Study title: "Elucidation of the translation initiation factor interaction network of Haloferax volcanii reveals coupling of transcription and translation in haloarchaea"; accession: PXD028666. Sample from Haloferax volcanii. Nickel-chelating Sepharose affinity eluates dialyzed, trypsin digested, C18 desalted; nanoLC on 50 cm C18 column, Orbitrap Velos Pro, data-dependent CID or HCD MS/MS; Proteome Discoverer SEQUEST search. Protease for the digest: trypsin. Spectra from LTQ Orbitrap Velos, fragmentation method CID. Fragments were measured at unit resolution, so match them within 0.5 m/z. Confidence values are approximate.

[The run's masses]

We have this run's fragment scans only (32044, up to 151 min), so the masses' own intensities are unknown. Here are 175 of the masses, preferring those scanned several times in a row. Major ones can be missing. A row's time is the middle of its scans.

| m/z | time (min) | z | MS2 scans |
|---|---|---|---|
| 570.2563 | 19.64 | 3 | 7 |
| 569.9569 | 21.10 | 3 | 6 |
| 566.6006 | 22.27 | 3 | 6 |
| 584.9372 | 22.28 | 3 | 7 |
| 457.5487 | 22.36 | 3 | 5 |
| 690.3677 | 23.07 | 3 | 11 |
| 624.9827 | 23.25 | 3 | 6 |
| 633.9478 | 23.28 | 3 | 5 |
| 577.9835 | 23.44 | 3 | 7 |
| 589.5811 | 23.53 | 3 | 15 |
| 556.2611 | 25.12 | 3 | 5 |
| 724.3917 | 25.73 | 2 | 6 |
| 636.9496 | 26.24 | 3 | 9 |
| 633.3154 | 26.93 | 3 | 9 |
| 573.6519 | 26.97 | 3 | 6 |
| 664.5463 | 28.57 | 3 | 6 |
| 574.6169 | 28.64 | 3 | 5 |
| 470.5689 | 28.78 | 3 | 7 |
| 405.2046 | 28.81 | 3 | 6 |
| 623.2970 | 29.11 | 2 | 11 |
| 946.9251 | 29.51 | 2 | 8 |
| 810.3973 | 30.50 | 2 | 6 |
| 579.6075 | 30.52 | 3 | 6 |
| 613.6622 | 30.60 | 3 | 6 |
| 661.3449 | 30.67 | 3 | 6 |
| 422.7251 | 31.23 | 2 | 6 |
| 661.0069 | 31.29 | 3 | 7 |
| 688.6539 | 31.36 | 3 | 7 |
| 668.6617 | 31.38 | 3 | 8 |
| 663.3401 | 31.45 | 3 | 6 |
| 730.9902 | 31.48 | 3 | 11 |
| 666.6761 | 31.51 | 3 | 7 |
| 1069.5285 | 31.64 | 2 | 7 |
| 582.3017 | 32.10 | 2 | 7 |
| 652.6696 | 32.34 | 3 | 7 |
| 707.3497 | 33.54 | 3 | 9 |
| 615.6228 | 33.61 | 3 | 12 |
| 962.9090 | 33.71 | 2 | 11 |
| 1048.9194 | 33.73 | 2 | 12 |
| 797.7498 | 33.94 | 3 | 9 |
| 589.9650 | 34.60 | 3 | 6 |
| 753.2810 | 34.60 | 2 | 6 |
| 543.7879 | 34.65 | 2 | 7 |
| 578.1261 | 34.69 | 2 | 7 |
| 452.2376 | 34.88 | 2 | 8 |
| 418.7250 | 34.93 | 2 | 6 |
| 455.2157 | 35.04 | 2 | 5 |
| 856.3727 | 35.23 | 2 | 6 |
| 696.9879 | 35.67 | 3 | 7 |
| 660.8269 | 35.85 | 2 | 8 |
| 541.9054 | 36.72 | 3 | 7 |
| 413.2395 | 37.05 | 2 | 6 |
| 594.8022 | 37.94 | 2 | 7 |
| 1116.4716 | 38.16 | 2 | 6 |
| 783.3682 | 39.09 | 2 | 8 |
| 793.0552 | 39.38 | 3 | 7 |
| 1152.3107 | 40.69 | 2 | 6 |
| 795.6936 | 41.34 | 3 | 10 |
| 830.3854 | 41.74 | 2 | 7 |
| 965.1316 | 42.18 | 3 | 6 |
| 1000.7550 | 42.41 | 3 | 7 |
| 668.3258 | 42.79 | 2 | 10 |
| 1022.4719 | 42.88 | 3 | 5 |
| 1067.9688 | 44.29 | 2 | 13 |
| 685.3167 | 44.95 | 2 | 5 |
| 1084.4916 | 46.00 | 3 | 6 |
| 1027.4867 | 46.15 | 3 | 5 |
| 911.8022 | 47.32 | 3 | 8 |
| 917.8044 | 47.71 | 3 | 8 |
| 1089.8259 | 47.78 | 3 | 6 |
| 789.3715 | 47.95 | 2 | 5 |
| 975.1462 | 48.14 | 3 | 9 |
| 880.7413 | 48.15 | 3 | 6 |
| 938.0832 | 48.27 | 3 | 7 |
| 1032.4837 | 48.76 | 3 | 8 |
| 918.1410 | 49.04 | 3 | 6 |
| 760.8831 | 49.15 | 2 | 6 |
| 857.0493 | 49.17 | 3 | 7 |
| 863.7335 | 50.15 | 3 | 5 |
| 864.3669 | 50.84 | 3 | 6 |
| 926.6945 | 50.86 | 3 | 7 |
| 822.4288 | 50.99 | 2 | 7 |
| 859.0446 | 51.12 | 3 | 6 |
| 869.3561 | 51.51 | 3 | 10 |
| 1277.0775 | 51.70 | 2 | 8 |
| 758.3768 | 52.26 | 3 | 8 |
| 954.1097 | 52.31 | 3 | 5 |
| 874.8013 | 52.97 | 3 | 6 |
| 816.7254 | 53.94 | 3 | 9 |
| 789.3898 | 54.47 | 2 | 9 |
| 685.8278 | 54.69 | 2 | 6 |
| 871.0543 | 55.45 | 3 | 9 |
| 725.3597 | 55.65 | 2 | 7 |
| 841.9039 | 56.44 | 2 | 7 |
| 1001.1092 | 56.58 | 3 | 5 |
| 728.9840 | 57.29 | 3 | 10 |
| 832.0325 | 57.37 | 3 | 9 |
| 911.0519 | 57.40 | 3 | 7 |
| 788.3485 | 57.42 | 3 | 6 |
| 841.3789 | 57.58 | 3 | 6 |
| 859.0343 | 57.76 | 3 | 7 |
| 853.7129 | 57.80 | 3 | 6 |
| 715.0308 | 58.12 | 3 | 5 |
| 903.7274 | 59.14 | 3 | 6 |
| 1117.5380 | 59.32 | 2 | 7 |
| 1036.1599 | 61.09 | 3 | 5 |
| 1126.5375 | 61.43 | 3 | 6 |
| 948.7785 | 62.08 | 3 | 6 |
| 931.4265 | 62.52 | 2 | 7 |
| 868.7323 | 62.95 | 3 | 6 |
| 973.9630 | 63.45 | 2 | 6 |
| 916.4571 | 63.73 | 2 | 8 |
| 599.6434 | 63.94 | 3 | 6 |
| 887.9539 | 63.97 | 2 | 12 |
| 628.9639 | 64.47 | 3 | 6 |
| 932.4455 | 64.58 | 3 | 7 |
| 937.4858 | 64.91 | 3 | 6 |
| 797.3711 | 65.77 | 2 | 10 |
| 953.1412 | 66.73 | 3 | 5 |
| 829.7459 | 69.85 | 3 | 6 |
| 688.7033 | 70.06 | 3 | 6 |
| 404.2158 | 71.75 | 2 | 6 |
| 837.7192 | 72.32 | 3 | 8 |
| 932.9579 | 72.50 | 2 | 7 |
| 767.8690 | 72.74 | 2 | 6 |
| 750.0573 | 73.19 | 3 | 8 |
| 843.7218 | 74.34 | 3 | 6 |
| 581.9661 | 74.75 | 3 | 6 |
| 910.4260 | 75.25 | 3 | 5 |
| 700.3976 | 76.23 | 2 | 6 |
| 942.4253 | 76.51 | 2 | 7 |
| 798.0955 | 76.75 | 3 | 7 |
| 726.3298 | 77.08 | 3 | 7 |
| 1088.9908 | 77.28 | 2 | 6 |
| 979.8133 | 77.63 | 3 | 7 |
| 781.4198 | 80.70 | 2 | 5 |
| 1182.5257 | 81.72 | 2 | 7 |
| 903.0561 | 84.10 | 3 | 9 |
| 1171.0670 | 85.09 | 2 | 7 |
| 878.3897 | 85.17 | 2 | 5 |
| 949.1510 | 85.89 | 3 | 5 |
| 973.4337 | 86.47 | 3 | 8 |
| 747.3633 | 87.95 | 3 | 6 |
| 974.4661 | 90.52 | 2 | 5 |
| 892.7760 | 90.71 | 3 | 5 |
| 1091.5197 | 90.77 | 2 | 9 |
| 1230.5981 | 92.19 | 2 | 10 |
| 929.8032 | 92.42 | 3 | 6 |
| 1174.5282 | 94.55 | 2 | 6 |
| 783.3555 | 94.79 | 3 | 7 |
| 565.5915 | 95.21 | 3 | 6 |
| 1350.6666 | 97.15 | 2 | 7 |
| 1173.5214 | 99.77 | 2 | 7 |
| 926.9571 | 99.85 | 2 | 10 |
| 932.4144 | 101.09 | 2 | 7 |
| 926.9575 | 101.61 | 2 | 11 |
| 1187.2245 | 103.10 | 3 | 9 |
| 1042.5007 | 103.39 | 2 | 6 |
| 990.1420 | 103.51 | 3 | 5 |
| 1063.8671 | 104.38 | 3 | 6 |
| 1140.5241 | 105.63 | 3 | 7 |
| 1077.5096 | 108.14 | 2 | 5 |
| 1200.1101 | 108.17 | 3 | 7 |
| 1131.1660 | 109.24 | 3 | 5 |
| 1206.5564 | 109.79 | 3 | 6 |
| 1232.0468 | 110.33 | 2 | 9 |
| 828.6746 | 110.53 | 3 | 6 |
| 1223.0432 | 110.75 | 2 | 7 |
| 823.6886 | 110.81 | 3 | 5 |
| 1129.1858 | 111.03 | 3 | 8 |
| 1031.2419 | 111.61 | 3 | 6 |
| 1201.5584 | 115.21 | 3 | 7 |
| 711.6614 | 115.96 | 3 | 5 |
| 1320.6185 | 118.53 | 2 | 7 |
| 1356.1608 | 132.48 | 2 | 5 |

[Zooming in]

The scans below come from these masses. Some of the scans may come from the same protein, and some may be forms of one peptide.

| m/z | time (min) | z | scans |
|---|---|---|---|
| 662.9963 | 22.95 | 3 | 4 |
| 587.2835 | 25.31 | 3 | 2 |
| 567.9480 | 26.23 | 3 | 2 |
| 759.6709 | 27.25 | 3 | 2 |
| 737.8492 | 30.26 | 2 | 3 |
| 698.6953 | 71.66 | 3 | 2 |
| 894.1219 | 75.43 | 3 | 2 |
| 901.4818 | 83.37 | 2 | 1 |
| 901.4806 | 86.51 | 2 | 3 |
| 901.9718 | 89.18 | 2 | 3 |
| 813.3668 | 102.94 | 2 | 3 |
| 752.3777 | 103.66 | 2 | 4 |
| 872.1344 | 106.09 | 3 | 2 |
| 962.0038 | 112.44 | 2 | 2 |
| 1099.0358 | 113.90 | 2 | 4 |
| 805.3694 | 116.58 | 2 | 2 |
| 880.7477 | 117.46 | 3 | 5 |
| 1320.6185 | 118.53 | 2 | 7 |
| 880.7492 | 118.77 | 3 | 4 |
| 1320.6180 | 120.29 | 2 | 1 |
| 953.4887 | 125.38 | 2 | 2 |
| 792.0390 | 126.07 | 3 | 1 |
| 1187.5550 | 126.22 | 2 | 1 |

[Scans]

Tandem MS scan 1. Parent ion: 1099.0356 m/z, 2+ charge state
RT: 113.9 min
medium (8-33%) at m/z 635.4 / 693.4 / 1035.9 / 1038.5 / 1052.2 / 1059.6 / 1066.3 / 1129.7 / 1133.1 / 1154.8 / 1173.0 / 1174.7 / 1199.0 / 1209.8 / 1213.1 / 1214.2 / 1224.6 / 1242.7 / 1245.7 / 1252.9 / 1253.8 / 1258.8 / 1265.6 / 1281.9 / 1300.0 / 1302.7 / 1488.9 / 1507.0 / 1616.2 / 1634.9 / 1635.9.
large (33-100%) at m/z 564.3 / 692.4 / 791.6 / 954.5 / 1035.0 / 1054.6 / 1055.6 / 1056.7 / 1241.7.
Top candidate: GEIGDEIELSVTYVGAPEYR
Reliability: strong
Annotation:
1055.6	y9
692.4	y6
1241.7	y11
791.6	y7
564.3	y4
1056.7	y9 isotope
954.5	y8
1038.5	y9-NH3
1154.8	y10
635.4	y5
1242.7	y11 isotope
693.4	y6 isotope

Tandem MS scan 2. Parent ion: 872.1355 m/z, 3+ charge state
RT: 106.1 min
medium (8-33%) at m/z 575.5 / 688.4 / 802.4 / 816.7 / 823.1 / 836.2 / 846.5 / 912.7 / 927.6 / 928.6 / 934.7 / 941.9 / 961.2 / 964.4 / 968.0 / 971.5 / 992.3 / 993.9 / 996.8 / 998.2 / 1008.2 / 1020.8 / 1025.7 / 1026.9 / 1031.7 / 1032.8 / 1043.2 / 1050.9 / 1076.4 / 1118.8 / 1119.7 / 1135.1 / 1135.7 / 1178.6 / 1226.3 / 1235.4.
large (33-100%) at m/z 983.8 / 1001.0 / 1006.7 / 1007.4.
Top candidate: EGQTVVAKVLEVNESSQQIDLSIK
Reliability: strong
Annotation:
1001.0	y18²⁺
1118.8	y10
1050.9	y19²⁺
1020.8	b19²⁺
816.7	y7
575.5	y5
688.4	y6
1025.7	b10
1031.7	y9
964.4	b18²⁺
836.2	b16²⁺
912.7	b9
1119.7	y10 isotope
1032.8	y9 isotope
992.3	y18-H2O²⁺

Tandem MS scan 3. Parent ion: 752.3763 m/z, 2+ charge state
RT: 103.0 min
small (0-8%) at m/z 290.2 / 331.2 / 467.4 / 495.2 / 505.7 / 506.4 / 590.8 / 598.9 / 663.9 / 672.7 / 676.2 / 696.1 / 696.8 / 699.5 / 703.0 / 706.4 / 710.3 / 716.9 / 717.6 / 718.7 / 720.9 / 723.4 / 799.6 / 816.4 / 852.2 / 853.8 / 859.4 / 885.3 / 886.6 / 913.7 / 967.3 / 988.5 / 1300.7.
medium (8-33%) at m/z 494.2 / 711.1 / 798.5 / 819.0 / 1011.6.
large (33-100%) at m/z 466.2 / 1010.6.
Top candidate: YSGWPDPGELVVGK
Reliability: strong
Annotation:
1010.6	y10
466.2	a4
1011.6	y10 isotope
798.5	y8
494.2	b4
799.6	y8 isotope
598.9	y11²⁺
706.4	b6
505.7	y10²⁺
290.2	b3-H2O
913.7	y9
495.2	b4 isotope
1300.7	b12

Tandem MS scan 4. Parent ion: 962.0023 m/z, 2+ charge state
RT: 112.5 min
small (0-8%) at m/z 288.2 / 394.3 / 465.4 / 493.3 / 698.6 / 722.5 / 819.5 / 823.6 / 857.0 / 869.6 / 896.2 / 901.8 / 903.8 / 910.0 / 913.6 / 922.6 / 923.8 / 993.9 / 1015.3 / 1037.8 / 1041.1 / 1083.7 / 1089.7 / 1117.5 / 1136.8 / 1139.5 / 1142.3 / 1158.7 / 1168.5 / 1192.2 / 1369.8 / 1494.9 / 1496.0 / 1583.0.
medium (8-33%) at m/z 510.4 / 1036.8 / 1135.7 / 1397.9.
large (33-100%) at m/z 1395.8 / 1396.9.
Top candidate: QNVSVPYVNVTGYVDLR
Reliability: very strong
Annotation:
1395.8	y12
1396.9	y12 isotope
1036.8	y9
1135.7	y10
510.4	b5-H2O
823.6	y7
698.6	y12²⁺
1083.7	b10-NH3
1496.0	y13 isotope
1494.9	y13
922.6	y8
1136.8	y10 isotope
1037.8	y9 isotope
288.2	y2
869.6	b8-H2O
722.5	y6

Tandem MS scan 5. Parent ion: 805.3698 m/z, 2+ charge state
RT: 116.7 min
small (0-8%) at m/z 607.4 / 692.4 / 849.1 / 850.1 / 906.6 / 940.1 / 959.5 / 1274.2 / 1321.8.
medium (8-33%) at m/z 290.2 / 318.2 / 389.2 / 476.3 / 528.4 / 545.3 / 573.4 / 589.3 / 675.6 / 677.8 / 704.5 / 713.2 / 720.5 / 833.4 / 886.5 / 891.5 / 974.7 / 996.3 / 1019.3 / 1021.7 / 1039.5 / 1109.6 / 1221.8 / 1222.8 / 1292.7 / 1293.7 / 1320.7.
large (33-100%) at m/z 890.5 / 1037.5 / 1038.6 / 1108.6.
Top candidate: WMALAFGEDIADDR
Reliability: very strong
Annotation:
890.5	y8
1037.5	y9
1108.6	y10
1038.6	y9 isotope
891.5	y8 isotope
1109.6	y10 isotope
1292.7	y12
389.2	b3
1221.8	y11
720.5	b6
704.5	y6
833.4	y7
573.4	b5
476.3	y4
589.3	y5
290.2	y2 or a2
1293.7	y12 isotope
1222.8	y11 isotope
1320.7	b12
318.2	b2
545.3	a5
1321.8	b12 isotope
906.6	b8
692.4	a6

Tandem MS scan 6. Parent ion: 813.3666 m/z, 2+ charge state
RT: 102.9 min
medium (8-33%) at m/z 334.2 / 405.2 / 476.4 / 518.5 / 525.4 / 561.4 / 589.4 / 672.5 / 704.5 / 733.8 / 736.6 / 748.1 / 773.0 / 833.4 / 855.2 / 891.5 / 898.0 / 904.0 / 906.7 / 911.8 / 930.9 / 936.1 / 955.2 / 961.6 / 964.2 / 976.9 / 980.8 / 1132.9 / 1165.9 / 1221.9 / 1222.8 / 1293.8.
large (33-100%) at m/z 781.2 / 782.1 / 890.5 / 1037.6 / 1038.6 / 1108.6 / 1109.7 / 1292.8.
Compared with scan 5, the neutral mass is about 15.99 Da heavier. Shared peaks include that scan's y4, y6, y7, y8, y9, y10 and y12. Shifted by that mass: scan 5's b2 to 334.2, b6 to 736.6.
Top candidate: WM(ox)ALAFGEDIADDR
Reliability: very strong
Annotation:
1037.6	y9
1108.6	y10
890.5	y8
1109.7	y10 isotope
1292.8	y12
1038.6	y9 isotope
1293.8	y12 isotope
1221.9	y11 or b11
891.5	y8 isotope
833.4	y7
704.5	y6
589.4	y5 or b5
736.6	b6
405.2	y3 or b3
334.2	b2
476.4	y4
561.4	a5
518.5	b4

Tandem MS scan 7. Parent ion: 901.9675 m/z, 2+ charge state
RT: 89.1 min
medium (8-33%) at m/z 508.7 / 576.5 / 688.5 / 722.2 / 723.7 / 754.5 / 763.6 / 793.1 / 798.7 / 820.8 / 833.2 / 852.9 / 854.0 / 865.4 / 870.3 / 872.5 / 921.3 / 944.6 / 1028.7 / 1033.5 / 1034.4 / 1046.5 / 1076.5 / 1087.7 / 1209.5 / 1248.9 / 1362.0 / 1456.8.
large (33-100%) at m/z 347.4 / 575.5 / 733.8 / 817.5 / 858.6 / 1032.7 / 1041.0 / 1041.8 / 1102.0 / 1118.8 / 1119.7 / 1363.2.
Top candidate: VLEVNESSQQ(deam)IDLSIK
Reliability: moderate
Alternative assignments: VLEVNESSQ(deam)QIDLSIK - very weak
Positional isomers that this scan does not fully resolve.
Annotation (best match):
1119.7	y10
1032.7	y9
575.5	y5
817.5	y7
347.4	y3
858.6	b8
1248.9	y11
688.5	y6
852.9	y15²⁺
1033.5	y9 isotope
754.5	b7-NH3
576.5	y5 isotope
1456.8	b13

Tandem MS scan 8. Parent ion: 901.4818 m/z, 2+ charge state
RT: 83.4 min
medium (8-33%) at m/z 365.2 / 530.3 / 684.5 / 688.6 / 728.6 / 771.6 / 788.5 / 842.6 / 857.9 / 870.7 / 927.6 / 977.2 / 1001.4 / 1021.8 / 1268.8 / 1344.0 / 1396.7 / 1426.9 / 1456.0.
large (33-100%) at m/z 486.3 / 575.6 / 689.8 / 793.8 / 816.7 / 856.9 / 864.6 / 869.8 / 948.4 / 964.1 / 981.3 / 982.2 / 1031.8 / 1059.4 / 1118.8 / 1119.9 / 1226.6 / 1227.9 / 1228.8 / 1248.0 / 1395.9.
Against scan 2, the neutral mass is about 812.44 Da lighter. Shared peaks include scan 2's y5, y6, y7, y9 and y10.
Top candidate: VLEVNESSQQIDLSIK
Reliability: strong
Annotation:
1031.8	y9
575.6	y5
1227.9	b11
1228.8	b11 isotope
816.7	y7
1248.0	y11
1118.8	y10
684.5	b6
688.6	y6
927.6	y8-NH3
1456.0	b13
771.6	b7

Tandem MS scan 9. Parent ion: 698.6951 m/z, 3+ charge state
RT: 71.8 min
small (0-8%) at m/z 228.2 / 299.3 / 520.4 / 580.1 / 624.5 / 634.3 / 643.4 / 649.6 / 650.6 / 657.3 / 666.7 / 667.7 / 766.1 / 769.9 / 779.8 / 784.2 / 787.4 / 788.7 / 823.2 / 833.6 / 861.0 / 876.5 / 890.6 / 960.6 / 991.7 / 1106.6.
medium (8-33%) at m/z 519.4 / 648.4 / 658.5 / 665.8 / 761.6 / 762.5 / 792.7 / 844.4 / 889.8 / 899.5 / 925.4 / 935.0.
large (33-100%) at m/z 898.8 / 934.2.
Top candidate: VKAPDYKTAETELESSVAR
Reliability: very strong
Annotation:
934.2	y17²⁺
898.8	y16²⁺
648.4	y6
665.8	y18³⁺
925.4	b17²⁺ or y17-H2O²⁺
792.7	y14²⁺
519.4	y5
761.6	y7
889.8	y16-H2O²⁺
658.5	b12-H2O²⁺
649.6	y6 isotope
991.7	y9
667.7	b12²⁺
788.7	b14²⁺
520.4	y5 isotope
960.6	b18²⁺
299.3	b3
823.2	b15-H2O²⁺

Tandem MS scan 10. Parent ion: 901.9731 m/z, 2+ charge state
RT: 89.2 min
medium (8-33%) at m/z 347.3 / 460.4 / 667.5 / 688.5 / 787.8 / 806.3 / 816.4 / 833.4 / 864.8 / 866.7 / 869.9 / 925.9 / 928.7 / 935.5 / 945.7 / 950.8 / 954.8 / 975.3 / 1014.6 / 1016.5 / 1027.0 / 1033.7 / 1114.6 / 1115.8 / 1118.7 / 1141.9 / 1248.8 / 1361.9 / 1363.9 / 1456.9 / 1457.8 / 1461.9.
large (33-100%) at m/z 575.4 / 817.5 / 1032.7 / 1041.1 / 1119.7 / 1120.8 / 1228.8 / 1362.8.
Top candidate: VLEVNESSQ(deam)QIDLSIK
Reliability: weak
Alternative assignments: VLEVNESSQQ(deam)IDLSIK - weak
Positional isomers that this scan does not fully resolve.
Annotation (best match):
1119.7	y10
1362.8	y12
1032.7	y9
1120.8	y10 isotope
1228.8	b11
575.4	y5
1456.9	b13
688.5	y6
347.3	y3
1248.8	y11
945.7	y8
1363.9	y12 isotope
816.4	y7
460.4	y4
667.5	b6-NH3
1115.8	b10
1033.7	y9 isotope
1014.6	y9-H2O
1457.8	b13 isotope
1461.9	y13

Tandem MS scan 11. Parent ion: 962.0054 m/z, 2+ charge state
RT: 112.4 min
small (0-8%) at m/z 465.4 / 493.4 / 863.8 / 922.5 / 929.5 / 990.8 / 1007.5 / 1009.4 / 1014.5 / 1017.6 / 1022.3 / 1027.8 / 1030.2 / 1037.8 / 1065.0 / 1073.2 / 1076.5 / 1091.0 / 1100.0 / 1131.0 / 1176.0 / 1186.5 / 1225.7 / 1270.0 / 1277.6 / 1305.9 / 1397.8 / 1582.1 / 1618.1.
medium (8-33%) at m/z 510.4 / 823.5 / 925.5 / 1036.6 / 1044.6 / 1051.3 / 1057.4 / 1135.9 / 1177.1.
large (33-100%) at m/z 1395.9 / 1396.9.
The same precursor as scan 4 and at about the same time. Shared peaks include scan 4's y7, y8, y9, y10 and y12.
Top candidate: QNVSVPYVNVTGYVDLR
Reliability: strong
Annotation:
1395.9	y12
1396.9	y12 isotope
1036.6	y9
510.4	b5-H2O
1135.9	y10
823.5	y7
1618.1	b15-H2O
922.5	y8
1037.8	y9 isotope

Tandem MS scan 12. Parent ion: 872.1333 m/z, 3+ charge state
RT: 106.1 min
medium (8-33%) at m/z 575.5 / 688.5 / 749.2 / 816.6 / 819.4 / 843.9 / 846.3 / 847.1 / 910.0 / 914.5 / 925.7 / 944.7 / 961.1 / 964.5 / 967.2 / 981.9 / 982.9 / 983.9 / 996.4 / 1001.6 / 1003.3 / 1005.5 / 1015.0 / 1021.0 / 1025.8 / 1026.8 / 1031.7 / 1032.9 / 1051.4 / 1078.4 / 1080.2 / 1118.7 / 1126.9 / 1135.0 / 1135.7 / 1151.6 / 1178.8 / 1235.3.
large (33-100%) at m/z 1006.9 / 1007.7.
Same precursor as scan 2 and at about the same time. Recurring here: scan 2's b10, b19²⁺, y5, y6, y7, y9 and y10.
Top candidate: EGQTVVAKVLEVNESSQQIDLSIK
Reliability: strong
Annotation:
1135.0	b21²⁺
1118.7	y10
1021.0	b19²⁺
575.5	y5
816.6	y7
944.7	y8
1031.7	y9
1025.8	b10
749.2	b14²⁺
688.5	y6
1032.9	y9 isotope
1078.4	b20²⁺

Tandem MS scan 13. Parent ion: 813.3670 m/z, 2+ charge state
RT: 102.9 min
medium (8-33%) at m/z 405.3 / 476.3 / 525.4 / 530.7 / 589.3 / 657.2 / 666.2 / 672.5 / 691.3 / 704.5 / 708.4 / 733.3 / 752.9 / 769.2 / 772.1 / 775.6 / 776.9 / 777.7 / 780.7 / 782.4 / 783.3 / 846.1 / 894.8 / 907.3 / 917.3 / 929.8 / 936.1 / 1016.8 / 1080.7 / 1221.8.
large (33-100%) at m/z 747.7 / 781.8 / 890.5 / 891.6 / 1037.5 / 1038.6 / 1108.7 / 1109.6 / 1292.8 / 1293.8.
Same precursor as scan 6 and at about the same time. Shared peaks include that scan's y4, y6, y8, y9, y10 and y12.
Top candidate: WM(ox)ALAFGEDIADDR
Reliability: very strong
Annotation:
890.5	y8
1037.5	y9
1108.7	y10
1292.8	y12
1038.6	y9 isotope
891.6	y8 isotope
1293.8	y12 isotope
1109.6	y10 isotope
589.3	b5 or y5
704.5	y6
1221.8	y11
708.4	a6
476.3	y4
405.3	y3 or b3

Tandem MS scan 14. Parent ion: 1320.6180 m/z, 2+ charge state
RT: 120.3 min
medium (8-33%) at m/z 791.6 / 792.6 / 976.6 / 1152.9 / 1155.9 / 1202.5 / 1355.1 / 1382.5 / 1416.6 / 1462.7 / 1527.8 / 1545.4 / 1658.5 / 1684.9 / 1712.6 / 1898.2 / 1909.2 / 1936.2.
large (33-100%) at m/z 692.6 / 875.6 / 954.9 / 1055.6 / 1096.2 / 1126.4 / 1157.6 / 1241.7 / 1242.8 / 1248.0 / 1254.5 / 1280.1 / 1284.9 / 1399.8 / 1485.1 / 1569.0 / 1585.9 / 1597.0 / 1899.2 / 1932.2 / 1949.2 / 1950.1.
Relative to scan 1, this peptide measures about 443.16 Da heavier. Shared peaks include scan 1's y6, y7, y9 and y11.
Top candidate: AAEGDGEIGDEIELSVTYVGAPEYR
Reliability: strong
Annotation:
1157.6	b12
1055.6	y9
692.6	y6
1241.7	y11
1399.8	b14
1597.0	y14
1585.9	b16
791.6	y7
1355.1	y12
1898.2	y17

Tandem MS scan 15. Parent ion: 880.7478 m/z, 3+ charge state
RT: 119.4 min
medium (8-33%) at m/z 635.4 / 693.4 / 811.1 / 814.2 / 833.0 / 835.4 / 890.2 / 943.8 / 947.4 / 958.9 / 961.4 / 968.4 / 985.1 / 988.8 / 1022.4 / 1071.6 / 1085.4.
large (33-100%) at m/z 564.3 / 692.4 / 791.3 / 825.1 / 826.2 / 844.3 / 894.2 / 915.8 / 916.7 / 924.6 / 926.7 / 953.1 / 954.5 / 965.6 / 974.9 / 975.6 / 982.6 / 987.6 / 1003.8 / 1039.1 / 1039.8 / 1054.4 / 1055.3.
Against scan 1, this peptide measures about 443.16 Da heavier. Recurring here: that scan's y4, y5, y6, y7 and y8.
Top candidate: AAEGDGEIGDEIELSVTYVGAPEYR
Reliability: strong
Annotation:
1039.1	b21²⁺
692.4	y6
974.9	b19²⁺
791.3	y7
564.3	y4
954.5	y8
844.3	b17²⁺
1003.8	b20²⁺
635.4	y5
693.4	y6 isotope

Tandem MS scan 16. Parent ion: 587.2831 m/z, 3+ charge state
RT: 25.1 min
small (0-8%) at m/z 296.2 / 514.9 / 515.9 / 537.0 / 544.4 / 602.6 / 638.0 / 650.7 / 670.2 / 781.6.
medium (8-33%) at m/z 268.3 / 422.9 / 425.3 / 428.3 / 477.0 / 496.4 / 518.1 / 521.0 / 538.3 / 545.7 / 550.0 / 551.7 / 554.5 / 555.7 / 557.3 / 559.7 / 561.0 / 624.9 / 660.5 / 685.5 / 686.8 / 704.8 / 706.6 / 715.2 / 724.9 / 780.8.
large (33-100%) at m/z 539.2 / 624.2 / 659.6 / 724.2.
Top candidate: EAIEAAGGTAEYHRER
Reliability: strong
Annotation:
659.6	y12²⁺
624.2	y11²⁺
724.2	y13²⁺
521.0	y14³⁺
780.8	y14²⁺
559.7	y9²⁺
425.3	b4-H2O
557.3	a6
296.2	b3-H2O
544.4	y15³⁺

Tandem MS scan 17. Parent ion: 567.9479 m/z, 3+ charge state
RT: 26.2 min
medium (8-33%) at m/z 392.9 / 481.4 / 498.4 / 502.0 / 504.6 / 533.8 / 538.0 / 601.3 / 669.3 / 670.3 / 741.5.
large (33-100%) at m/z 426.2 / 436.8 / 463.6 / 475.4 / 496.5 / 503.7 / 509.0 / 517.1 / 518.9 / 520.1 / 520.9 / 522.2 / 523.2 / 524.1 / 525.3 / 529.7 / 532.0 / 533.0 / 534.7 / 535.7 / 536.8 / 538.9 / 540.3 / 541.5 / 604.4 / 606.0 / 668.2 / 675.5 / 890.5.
Top candidate: AREAIEAAGGTAEYHR
Reliability: very strong
Annotation:
475.4	y3
541.5	b5
675.5	y5
604.4	y4
517.1	y10²⁺
890.5	y8
741.5	b7
481.4	y9²⁺

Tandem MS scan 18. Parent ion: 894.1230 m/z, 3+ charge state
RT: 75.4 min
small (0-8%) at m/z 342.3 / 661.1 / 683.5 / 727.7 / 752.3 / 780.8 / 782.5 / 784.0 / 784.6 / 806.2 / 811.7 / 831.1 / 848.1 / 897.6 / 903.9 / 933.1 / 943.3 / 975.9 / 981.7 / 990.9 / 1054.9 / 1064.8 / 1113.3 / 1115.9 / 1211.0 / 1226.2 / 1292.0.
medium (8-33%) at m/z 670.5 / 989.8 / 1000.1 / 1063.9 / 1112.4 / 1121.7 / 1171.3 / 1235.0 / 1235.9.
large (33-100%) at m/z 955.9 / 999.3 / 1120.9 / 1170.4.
Top candidate: VLEVNESSQQIDLSIKDVNEHQR
Reliability: very strong
Annotation:
999.3	y17²⁺ or b18²⁺
1120.9	y19²⁺ or b20²⁺
1170.4	y20²⁺
955.9	y16²⁺
1235.0	y21²⁺
1063.9	y18²⁺
784.0	y13²⁺
727.7	y12²⁺
848.1	y14²⁺
897.6	y7
782.5	y6
683.5	y5

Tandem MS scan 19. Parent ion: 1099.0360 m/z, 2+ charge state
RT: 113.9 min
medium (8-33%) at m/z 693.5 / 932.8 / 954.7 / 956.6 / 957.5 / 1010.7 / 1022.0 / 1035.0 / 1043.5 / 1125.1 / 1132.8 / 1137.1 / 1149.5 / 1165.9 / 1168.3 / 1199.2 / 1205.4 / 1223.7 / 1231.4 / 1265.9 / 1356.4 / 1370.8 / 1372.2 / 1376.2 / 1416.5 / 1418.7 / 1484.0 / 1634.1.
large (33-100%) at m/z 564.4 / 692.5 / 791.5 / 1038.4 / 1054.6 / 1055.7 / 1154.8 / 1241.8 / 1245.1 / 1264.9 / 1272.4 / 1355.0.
The same precursor as scan 1 and at about the same time. Shared peaks include that scan's y4, y6, y7, y8, y9, y10 and y11.
Top candidate: GEIGDEIELSVTYVGAPEYR
Reliability: strong
Annotation:
1055.7	y9
692.5	y6
564.4	y4
1241.8	y11
1154.8	y10
791.5	y7
1355.0	y12
954.7	y8
956.6	b9
1223.7	y11-H2O
1043.5	b10
693.5	y6 isotope
1634.1	b16
1484.0	y13

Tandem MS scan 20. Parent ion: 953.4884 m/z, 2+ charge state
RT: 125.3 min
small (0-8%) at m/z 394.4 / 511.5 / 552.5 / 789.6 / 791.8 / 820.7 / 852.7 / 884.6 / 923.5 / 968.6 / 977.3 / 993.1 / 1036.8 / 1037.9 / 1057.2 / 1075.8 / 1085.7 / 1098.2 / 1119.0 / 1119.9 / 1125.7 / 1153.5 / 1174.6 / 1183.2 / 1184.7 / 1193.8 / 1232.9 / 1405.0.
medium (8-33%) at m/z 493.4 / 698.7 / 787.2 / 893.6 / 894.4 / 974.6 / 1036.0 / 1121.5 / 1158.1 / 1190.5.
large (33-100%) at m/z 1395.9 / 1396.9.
Top candidate: (pyro)-QNVSVPYVNVTGYVDLR
Reliability: strong
Annotation:
1395.9	y12
493.4	b5-H2O
698.7	y12²⁺
852.7	b8-H2O
394.4	b4-H2O
511.5	b5
1405.0	b13
791.8	y14²⁺
1184.7	b11

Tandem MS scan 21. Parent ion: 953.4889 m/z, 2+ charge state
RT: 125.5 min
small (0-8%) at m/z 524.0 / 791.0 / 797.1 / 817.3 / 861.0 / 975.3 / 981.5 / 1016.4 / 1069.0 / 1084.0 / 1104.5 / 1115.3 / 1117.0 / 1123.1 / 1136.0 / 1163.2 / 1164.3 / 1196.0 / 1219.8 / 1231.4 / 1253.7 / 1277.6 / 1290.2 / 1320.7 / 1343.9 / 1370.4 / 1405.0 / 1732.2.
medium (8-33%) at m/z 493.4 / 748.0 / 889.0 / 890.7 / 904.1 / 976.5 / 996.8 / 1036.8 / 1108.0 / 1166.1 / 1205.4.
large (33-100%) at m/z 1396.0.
Relative to scan 4, this peptide measures about 17.03 Da lighter. Recurring here: scan 4's y9, y10 and y12.
Top candidate: (pyro)-QNVSVPYVNVTGYVDLR
Reliability: very strong
Annotation:
1396.0	y12
1036.8	y9
493.4	b5-H2O
748.0	y13²⁺
889.0	y16-H2O²⁺
1136.0	y10
1732.2	b16
1405.0	b13
1084.0	b10

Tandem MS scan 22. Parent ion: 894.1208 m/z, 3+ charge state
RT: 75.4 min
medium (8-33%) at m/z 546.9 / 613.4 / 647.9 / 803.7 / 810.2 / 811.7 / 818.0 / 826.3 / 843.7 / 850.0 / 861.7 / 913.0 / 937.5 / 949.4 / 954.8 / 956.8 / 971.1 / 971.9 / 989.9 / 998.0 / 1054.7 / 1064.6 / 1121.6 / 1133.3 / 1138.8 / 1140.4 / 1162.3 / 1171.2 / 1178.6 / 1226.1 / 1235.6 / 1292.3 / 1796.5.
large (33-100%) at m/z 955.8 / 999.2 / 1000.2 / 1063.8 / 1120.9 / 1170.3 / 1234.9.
The same precursor as scan 18 and at about the same time. Recurring here: scan 18's y16²⁺, y18²⁺, y20²⁺ and y21²⁺.
Top candidate: VLEVNESSQQIDLSIKDVNEHQR
Reliability: strong
Annotation:
1120.9	y19²⁺ or b20²⁺
999.2	y17²⁺
1234.9	y21²⁺
1170.3	y20²⁺
1063.8	y18²⁺
955.8	y16²⁺
1054.7	y18-H2O²⁺
613.4	y10²⁺
1138.8	y9

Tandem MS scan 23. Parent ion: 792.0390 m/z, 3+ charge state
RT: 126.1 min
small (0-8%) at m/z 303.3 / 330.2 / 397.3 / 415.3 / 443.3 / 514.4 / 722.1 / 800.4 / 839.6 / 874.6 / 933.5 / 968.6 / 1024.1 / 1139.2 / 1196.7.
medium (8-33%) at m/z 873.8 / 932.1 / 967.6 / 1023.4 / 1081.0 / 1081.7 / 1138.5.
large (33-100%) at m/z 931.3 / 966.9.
Top candidate: VDDIADFGVFVDLEEYEDKR
Reliability: very strong
Annotation:
966.9	y16²⁺
931.3	y15²⁺
1081.0	y18²⁺
873.8	y14²⁺
1023.4	y17²⁺
1081.7	y8
1138.5	y19²⁺
330.2	b3
415.3	a4
722.1	y11²⁺
303.3	y2
1196.7	y9
514.4	b5
443.3	b4

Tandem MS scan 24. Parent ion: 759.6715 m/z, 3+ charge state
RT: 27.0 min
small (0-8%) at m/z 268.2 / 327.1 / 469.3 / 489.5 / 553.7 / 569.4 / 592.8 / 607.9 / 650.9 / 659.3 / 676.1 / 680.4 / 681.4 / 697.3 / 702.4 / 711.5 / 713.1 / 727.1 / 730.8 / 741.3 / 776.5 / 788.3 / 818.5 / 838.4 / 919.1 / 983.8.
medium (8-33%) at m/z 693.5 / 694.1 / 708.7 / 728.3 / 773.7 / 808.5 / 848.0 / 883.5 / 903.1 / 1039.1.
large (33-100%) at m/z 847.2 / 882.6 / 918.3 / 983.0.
Compared with scan 16, the neutral mass is about 517.17 Da heavier. Shifted by that mass, divided by the ion's charge: scan 16's y9²⁺ to 818.5 (y14²⁺ here), y11²⁺ to 882.6 (y16²⁺ here), y12²⁺ to 918.3 (y17²⁺ here), y14²⁺ to 1039.1 (y19²⁺ here), y14³⁺ to 693.5 (y19³⁺ here).
Top candidate: EAIEAAGGTAEYHRERSGDEE
Reliability: strong
Annotation:
847.2	y15²⁺
882.6	y16²⁺
918.3	y17²⁺
693.5	y19³⁺
1039.1	y19²⁺
650.9	b13²⁺
818.5	y14²⁺

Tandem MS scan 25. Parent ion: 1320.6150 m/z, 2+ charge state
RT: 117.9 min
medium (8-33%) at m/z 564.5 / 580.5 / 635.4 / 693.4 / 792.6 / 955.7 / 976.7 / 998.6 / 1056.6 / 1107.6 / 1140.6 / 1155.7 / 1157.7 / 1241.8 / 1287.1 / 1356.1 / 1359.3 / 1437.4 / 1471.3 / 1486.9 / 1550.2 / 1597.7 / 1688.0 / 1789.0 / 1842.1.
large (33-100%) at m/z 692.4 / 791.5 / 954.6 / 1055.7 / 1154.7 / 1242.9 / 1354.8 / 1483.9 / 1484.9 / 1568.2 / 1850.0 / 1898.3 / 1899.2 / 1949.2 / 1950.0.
Same precursor as scan 14, but 2 min earlier. The peaks in common include that scan's b12, y6, y7, y9, y11, y12 and y17.
Top candidate: AAEGDGEIGDEIELSVTYVGAPEYR
Reliability: strong
Annotation:
1055.7	y9
692.4	y6
1483.9	y13
1154.7	y10
1484.9	y13 isotope
1949.2	b19
791.5	y7
1850.0	b18
954.6	y8
1950.0	b19 isotope
1354.8	y12
1898.3	y17
564.5	y4
1056.6	y9 isotope
1241.8	y11
693.4	y6 isotope
635.4	y5
1155.7	y10 isotope
1486.9	b15
1157.7	b12
955.7	y8 isotope
792.6	y7 isotope

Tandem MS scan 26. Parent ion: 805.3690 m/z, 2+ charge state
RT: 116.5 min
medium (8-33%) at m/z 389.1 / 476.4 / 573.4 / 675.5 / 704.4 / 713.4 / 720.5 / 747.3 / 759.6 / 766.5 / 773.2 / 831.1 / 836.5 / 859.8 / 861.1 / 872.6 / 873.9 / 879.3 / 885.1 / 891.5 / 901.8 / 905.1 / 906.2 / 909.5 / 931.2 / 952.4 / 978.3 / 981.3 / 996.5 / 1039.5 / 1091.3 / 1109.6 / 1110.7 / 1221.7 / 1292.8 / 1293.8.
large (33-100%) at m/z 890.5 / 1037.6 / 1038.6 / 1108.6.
Same precursor as scan 5 and at about the same time. Recurring here: that scan's b6, y4, y6, y8, y9, y10, y11 and y12.
Top candidate: WMALAFGEDIADDR
Reliability: very strong
Annotation:
890.5	y8
1037.6	y9
1108.6	y10
1038.6	y9 isotope
891.5	y8 isotope
1109.6	y10 isotope
1292.8	y12
476.4	y4
1221.7	y11
1293.8	y12 isotope
704.4	y6
720.5	b6
573.4	b5

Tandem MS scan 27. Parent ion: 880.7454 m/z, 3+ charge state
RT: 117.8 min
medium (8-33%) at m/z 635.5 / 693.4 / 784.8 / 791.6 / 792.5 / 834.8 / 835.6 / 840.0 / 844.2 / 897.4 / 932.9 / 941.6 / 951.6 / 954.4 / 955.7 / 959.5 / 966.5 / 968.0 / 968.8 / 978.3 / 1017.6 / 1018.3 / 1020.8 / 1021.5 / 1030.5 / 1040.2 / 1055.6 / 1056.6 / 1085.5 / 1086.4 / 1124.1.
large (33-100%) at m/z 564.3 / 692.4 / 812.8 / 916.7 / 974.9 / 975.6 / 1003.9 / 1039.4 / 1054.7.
The same neutral mass as scan 25, in a different charge state and at about the same time. The peaks in common include scan 25's y4, y5, y6, y7 and y8.
Top candidate: AAEGDGEIGDEIELSVTYVGAPEYR
Reliability: strong
Annotation:
916.7	b18-H2O²⁺
692.4	y6
1039.4	b21²⁺
974.9	b19²⁺
564.3	y4
1003.9	b20²⁺
791.6	y7
844.2	b17²⁺
635.5	y5
954.4	y8
693.4	y6 isotope
897.4	b10-H2O
792.5	y7 isotope

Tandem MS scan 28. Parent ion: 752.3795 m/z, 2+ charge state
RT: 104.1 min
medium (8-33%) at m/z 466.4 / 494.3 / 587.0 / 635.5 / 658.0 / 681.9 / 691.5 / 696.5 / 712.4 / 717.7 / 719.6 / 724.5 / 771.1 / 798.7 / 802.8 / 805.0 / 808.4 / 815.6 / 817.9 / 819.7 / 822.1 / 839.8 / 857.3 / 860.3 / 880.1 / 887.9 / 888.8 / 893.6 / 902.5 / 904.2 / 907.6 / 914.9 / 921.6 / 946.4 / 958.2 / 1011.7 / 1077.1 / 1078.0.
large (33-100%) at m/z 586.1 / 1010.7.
The same precursor as scan 3. Shared peaks include scan 3's b4, y8 and y10.
Top candidate: YSGWPDPGELVVGK
Reliability: weak
Annotation:
1010.7	y10
494.3	b4
1011.7	y10 isotope
860.3	b8
798.7	y8

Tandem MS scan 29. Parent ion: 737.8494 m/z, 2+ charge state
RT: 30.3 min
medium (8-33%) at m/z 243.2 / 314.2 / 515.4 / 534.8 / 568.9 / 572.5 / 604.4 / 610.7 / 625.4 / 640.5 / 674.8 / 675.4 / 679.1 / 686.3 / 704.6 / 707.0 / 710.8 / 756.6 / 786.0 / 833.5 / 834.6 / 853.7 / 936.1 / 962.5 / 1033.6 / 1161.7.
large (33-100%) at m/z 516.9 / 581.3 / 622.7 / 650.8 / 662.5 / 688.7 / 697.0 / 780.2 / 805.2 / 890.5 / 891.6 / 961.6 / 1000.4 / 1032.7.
Compared with scan 17, this peptide measures about 227.14 Da lighter. Shared peaks include that scan's y4, y5, y8 and y10²⁺. Moved by the same mass: that scan's b5 to 314.2 (b3 here).
Top candidate: EAIEAAGGTAEYHR
Reliability: very strong
Annotation:
890.5	y8
961.6	y9
1032.7	y10
1000.4	b11
581.3	y11²⁺
650.8	b13²⁺
891.6	y8 isotope
516.9	y10²⁺
1033.6	y10 isotope
833.5	y7
314.2	b3
962.5	y9 isotope
604.4	y4
572.5	y11-H2O²⁺
675.4	y5
1161.7	y11

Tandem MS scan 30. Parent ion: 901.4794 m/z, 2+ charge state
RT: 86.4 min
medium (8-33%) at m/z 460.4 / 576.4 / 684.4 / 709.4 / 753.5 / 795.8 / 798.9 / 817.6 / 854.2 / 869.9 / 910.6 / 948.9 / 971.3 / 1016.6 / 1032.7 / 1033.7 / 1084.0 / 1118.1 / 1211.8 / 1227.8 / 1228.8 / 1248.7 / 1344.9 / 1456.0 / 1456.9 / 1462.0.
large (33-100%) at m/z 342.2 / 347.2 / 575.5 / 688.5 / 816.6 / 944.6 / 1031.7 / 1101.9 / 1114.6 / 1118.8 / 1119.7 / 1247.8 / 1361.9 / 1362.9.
Same precursor as scan 8, but 3 min later. Recurring here: scan 8's b11, b13, y5, y6, y7, y9, y10 and y11.
Top candidate: VLEVNESSQQIDLSIK
Reliability: very strong
Annotation:
1031.7	y9
1118.8	y10
1361.9	y12
1362.9	y12 isotope
688.5	y6
575.5	y5
816.6	y7
1247.8	y11
342.2	b3
1114.6	b10
944.6	y8
347.2	y3
753.5	b7-H2O
1032.7	y9 isotope
1227.8	b11
817.6	y7 isotope
1456.0	b13
1456.9	b13 isotope
1344.9	y12-NH3
795.8	y14²⁺
684.4	b6
460.4	y4
1248.7	y11 isotope
576.4	y5 isotope

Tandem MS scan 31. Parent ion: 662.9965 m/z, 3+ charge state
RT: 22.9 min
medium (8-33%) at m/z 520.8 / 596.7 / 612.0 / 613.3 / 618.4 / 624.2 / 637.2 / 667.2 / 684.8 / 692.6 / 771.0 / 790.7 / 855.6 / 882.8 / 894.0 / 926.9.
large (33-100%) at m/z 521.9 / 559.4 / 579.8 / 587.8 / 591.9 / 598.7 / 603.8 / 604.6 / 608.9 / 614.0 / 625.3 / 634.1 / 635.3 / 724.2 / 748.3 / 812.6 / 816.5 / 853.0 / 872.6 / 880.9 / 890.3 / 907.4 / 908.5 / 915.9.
Top candidate: AREAIEAAGGTAEYHRER
Reliability: weak
Annotation:
880.9	y16²⁺
520.8	y14³⁺
624.2	y11²⁺

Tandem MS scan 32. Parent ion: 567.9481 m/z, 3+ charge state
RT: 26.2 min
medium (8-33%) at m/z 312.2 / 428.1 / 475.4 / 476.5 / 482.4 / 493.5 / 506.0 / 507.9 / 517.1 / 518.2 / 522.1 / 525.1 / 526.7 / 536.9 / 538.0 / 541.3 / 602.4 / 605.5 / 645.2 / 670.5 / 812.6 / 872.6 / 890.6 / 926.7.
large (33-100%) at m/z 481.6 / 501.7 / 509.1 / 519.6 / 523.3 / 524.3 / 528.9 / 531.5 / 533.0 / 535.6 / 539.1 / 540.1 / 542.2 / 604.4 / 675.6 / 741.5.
Same precursor as scan 17 and at about the same time. The peaks in common include scan 17's b7, y3, y4, y5, y8, y9²⁺ and y10²⁺.
Top candidate: AREAIEAAGGTAEYHR
Reliability: very strong
Annotation:
741.5	b7
481.6	y9²⁺
604.4	y4
675.6	y5
872.6	y8-H2O
812.6	b8
926.7	b10
517.1	y10²⁺
507.9	y10-H2O²⁺
890.6	y8
670.5	b6
475.4	y3
312.2	y2
605.5	y4 isotope

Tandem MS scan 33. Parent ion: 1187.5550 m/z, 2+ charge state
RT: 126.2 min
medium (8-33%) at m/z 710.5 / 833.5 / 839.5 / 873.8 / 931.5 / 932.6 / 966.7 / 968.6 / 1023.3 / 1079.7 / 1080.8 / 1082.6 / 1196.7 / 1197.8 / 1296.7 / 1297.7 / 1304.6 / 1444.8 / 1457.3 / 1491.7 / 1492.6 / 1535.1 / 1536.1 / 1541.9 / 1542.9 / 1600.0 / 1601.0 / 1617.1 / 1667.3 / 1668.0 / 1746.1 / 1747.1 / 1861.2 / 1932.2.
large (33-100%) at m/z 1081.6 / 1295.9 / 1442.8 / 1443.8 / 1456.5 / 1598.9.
Same neutral mass as scan 23, in a different charge state and at about the same time. Recurring here: that scan's y8, y9, y14²⁺, y16²⁺, y17²⁺ and y18²⁺.
Top candidate: VDDIADFGVFVDLEEYEDKR
Reliability: very strong
Annotation:
1442.8	y11
1443.8	y11 isotope
1081.6	y8
1598.9	y13
1295.9	y10
1600.0	y13 isotope
873.8	y14²⁺
1082.6	y8 isotope
1080.8	y18²⁺
1296.7	y10 isotope
1196.7	y9
1747.1	y14 isotope
1197.8	y9 isotope
1746.1	y14
968.6	y7
1541.9	y12
1023.3	y17²⁺
839.5	y6
710.5	y5
1542.9	y12 isotope
932.6	b9
1932.2	y16
1079.7	b10
966.7	y16²⁺
833.5	b8

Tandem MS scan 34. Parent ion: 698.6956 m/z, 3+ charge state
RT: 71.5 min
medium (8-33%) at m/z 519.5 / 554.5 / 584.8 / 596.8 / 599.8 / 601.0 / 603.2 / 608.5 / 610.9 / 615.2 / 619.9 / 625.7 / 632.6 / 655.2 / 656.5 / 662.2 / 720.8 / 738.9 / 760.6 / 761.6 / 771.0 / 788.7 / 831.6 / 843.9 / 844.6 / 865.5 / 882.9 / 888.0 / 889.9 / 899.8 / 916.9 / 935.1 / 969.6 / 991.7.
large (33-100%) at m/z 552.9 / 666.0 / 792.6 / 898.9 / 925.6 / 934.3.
The same precursor as scan 9 and at about the same time. The peaks in common include that scan's b14²⁺, y5, y7, y14²⁺, y16²⁺, y17²⁺ and y18³⁺.
Top candidate: VKAPDYKTAETELESSVAR
Reliability: very strong
Annotation:
934.3	y17²⁺
898.9	y16²⁺
666.0	y18³⁺
792.6	y14²⁺
761.6	y7
788.7	b14²⁺
519.5	y5

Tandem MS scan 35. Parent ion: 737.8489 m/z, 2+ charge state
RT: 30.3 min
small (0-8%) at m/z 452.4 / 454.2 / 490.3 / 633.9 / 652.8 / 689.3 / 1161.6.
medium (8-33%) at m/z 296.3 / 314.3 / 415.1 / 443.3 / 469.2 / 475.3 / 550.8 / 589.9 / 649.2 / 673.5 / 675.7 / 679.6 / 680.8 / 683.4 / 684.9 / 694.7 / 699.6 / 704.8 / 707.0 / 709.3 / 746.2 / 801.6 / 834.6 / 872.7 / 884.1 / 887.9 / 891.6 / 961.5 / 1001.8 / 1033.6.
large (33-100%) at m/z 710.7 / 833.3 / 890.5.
Same precursor as scan 29 and at about the same time. Shared peaks include scan 29's b3, y7, y8, y9 and y11.
Top candidate: EAIEAAGGTAEYHR
Reliability: very strong
Annotation:
890.5	y8
833.3	y7
961.5	y9
475.3	y3
891.6	y8 isotope
699.6	b8
314.3	b3
296.3	b3-H2O
443.3	b4
673.5	y13²⁺
1161.6	y11

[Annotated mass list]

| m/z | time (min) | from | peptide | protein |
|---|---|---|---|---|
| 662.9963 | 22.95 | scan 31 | AREAIEAAGGTAEYHRER (only a guess) | eif2a, if the peptide is right |
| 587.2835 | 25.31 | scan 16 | EAIEAAGGTAEYHRER | eif2a |
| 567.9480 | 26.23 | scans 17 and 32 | AREAIEAAGGTAEYHR | eif2a |
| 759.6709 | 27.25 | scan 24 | EAIEAAGGTAEYHRERSGDEE | eif2a |
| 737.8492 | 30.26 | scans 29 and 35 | EAIEAAGGTAEYHR | eif2a |
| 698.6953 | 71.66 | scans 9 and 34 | VKAPDYKTAETELESSVAR | eif2a |
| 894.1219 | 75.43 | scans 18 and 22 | VLEVNESSQQIDLSIKDVNEHQR | eif2a |
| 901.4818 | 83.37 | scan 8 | VLEVNESSQQIDLSIK | eif2a |
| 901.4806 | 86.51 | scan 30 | VLEVNESSQQIDLSIK | eif2a |
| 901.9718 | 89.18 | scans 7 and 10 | VLEVNESSQQ(deam)IDLSIK (site uncertain) | eif2a |
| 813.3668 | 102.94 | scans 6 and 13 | WM(ox)ALAFGEDIADDR | eif2a |
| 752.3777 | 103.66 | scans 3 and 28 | YSGWPDPGELVVGK | eif2a |
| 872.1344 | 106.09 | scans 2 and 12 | EGQTVVAKVLEVNESSQQIDLSIK | eif2a |
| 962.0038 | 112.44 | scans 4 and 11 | QNVSVPYVNVTGYVDLR | eif2a |
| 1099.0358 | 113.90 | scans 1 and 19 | GEIGDEIELSVTYVGAPEYR | eif2a |
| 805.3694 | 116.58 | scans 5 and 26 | WMALAFGEDIADDR | eif2a |
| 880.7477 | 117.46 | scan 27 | AAEGDGEIGDEIELSVTYVGAPEYR | eif2a |
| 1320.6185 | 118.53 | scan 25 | AAEGDGEIGDEIELSVTYVGAPEYR | eif2a |
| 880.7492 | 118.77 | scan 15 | AAEGDGEIGDEIELSVTYVGAPEYR | eif2a |
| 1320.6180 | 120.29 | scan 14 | AAEGDGEIGDEIELSVTYVGAPEYR | eif2a |
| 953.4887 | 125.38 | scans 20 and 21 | (pyro)-QNVSVPYVNVTGYVDLR | eif2a |
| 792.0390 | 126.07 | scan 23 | VDDIADFGVFVDLEEYEDKR | eif2a |
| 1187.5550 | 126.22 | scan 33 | VDDIADFGVFVDLEEYEDKR | eif2a |

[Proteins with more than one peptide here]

- Scans 1, 2, 3, 4, 5, 6, 7, 8, 9, 10, 11, 12, 13, 14, 15, 16, 17, 18, 19, 20, 21, 22, 23, 24, 25, 26, 27, 29, 30, 32, 33, 34 and 35: 14 peptides of Translation initiation factor 2 subunit alpha (eif2a, A0A558G7Y3). These scans cover residues 3-36, 58-88, 104-117, 166-182, 198-222 and 225-266 of its 266 residues. Scans 28 and 31 may belong here too.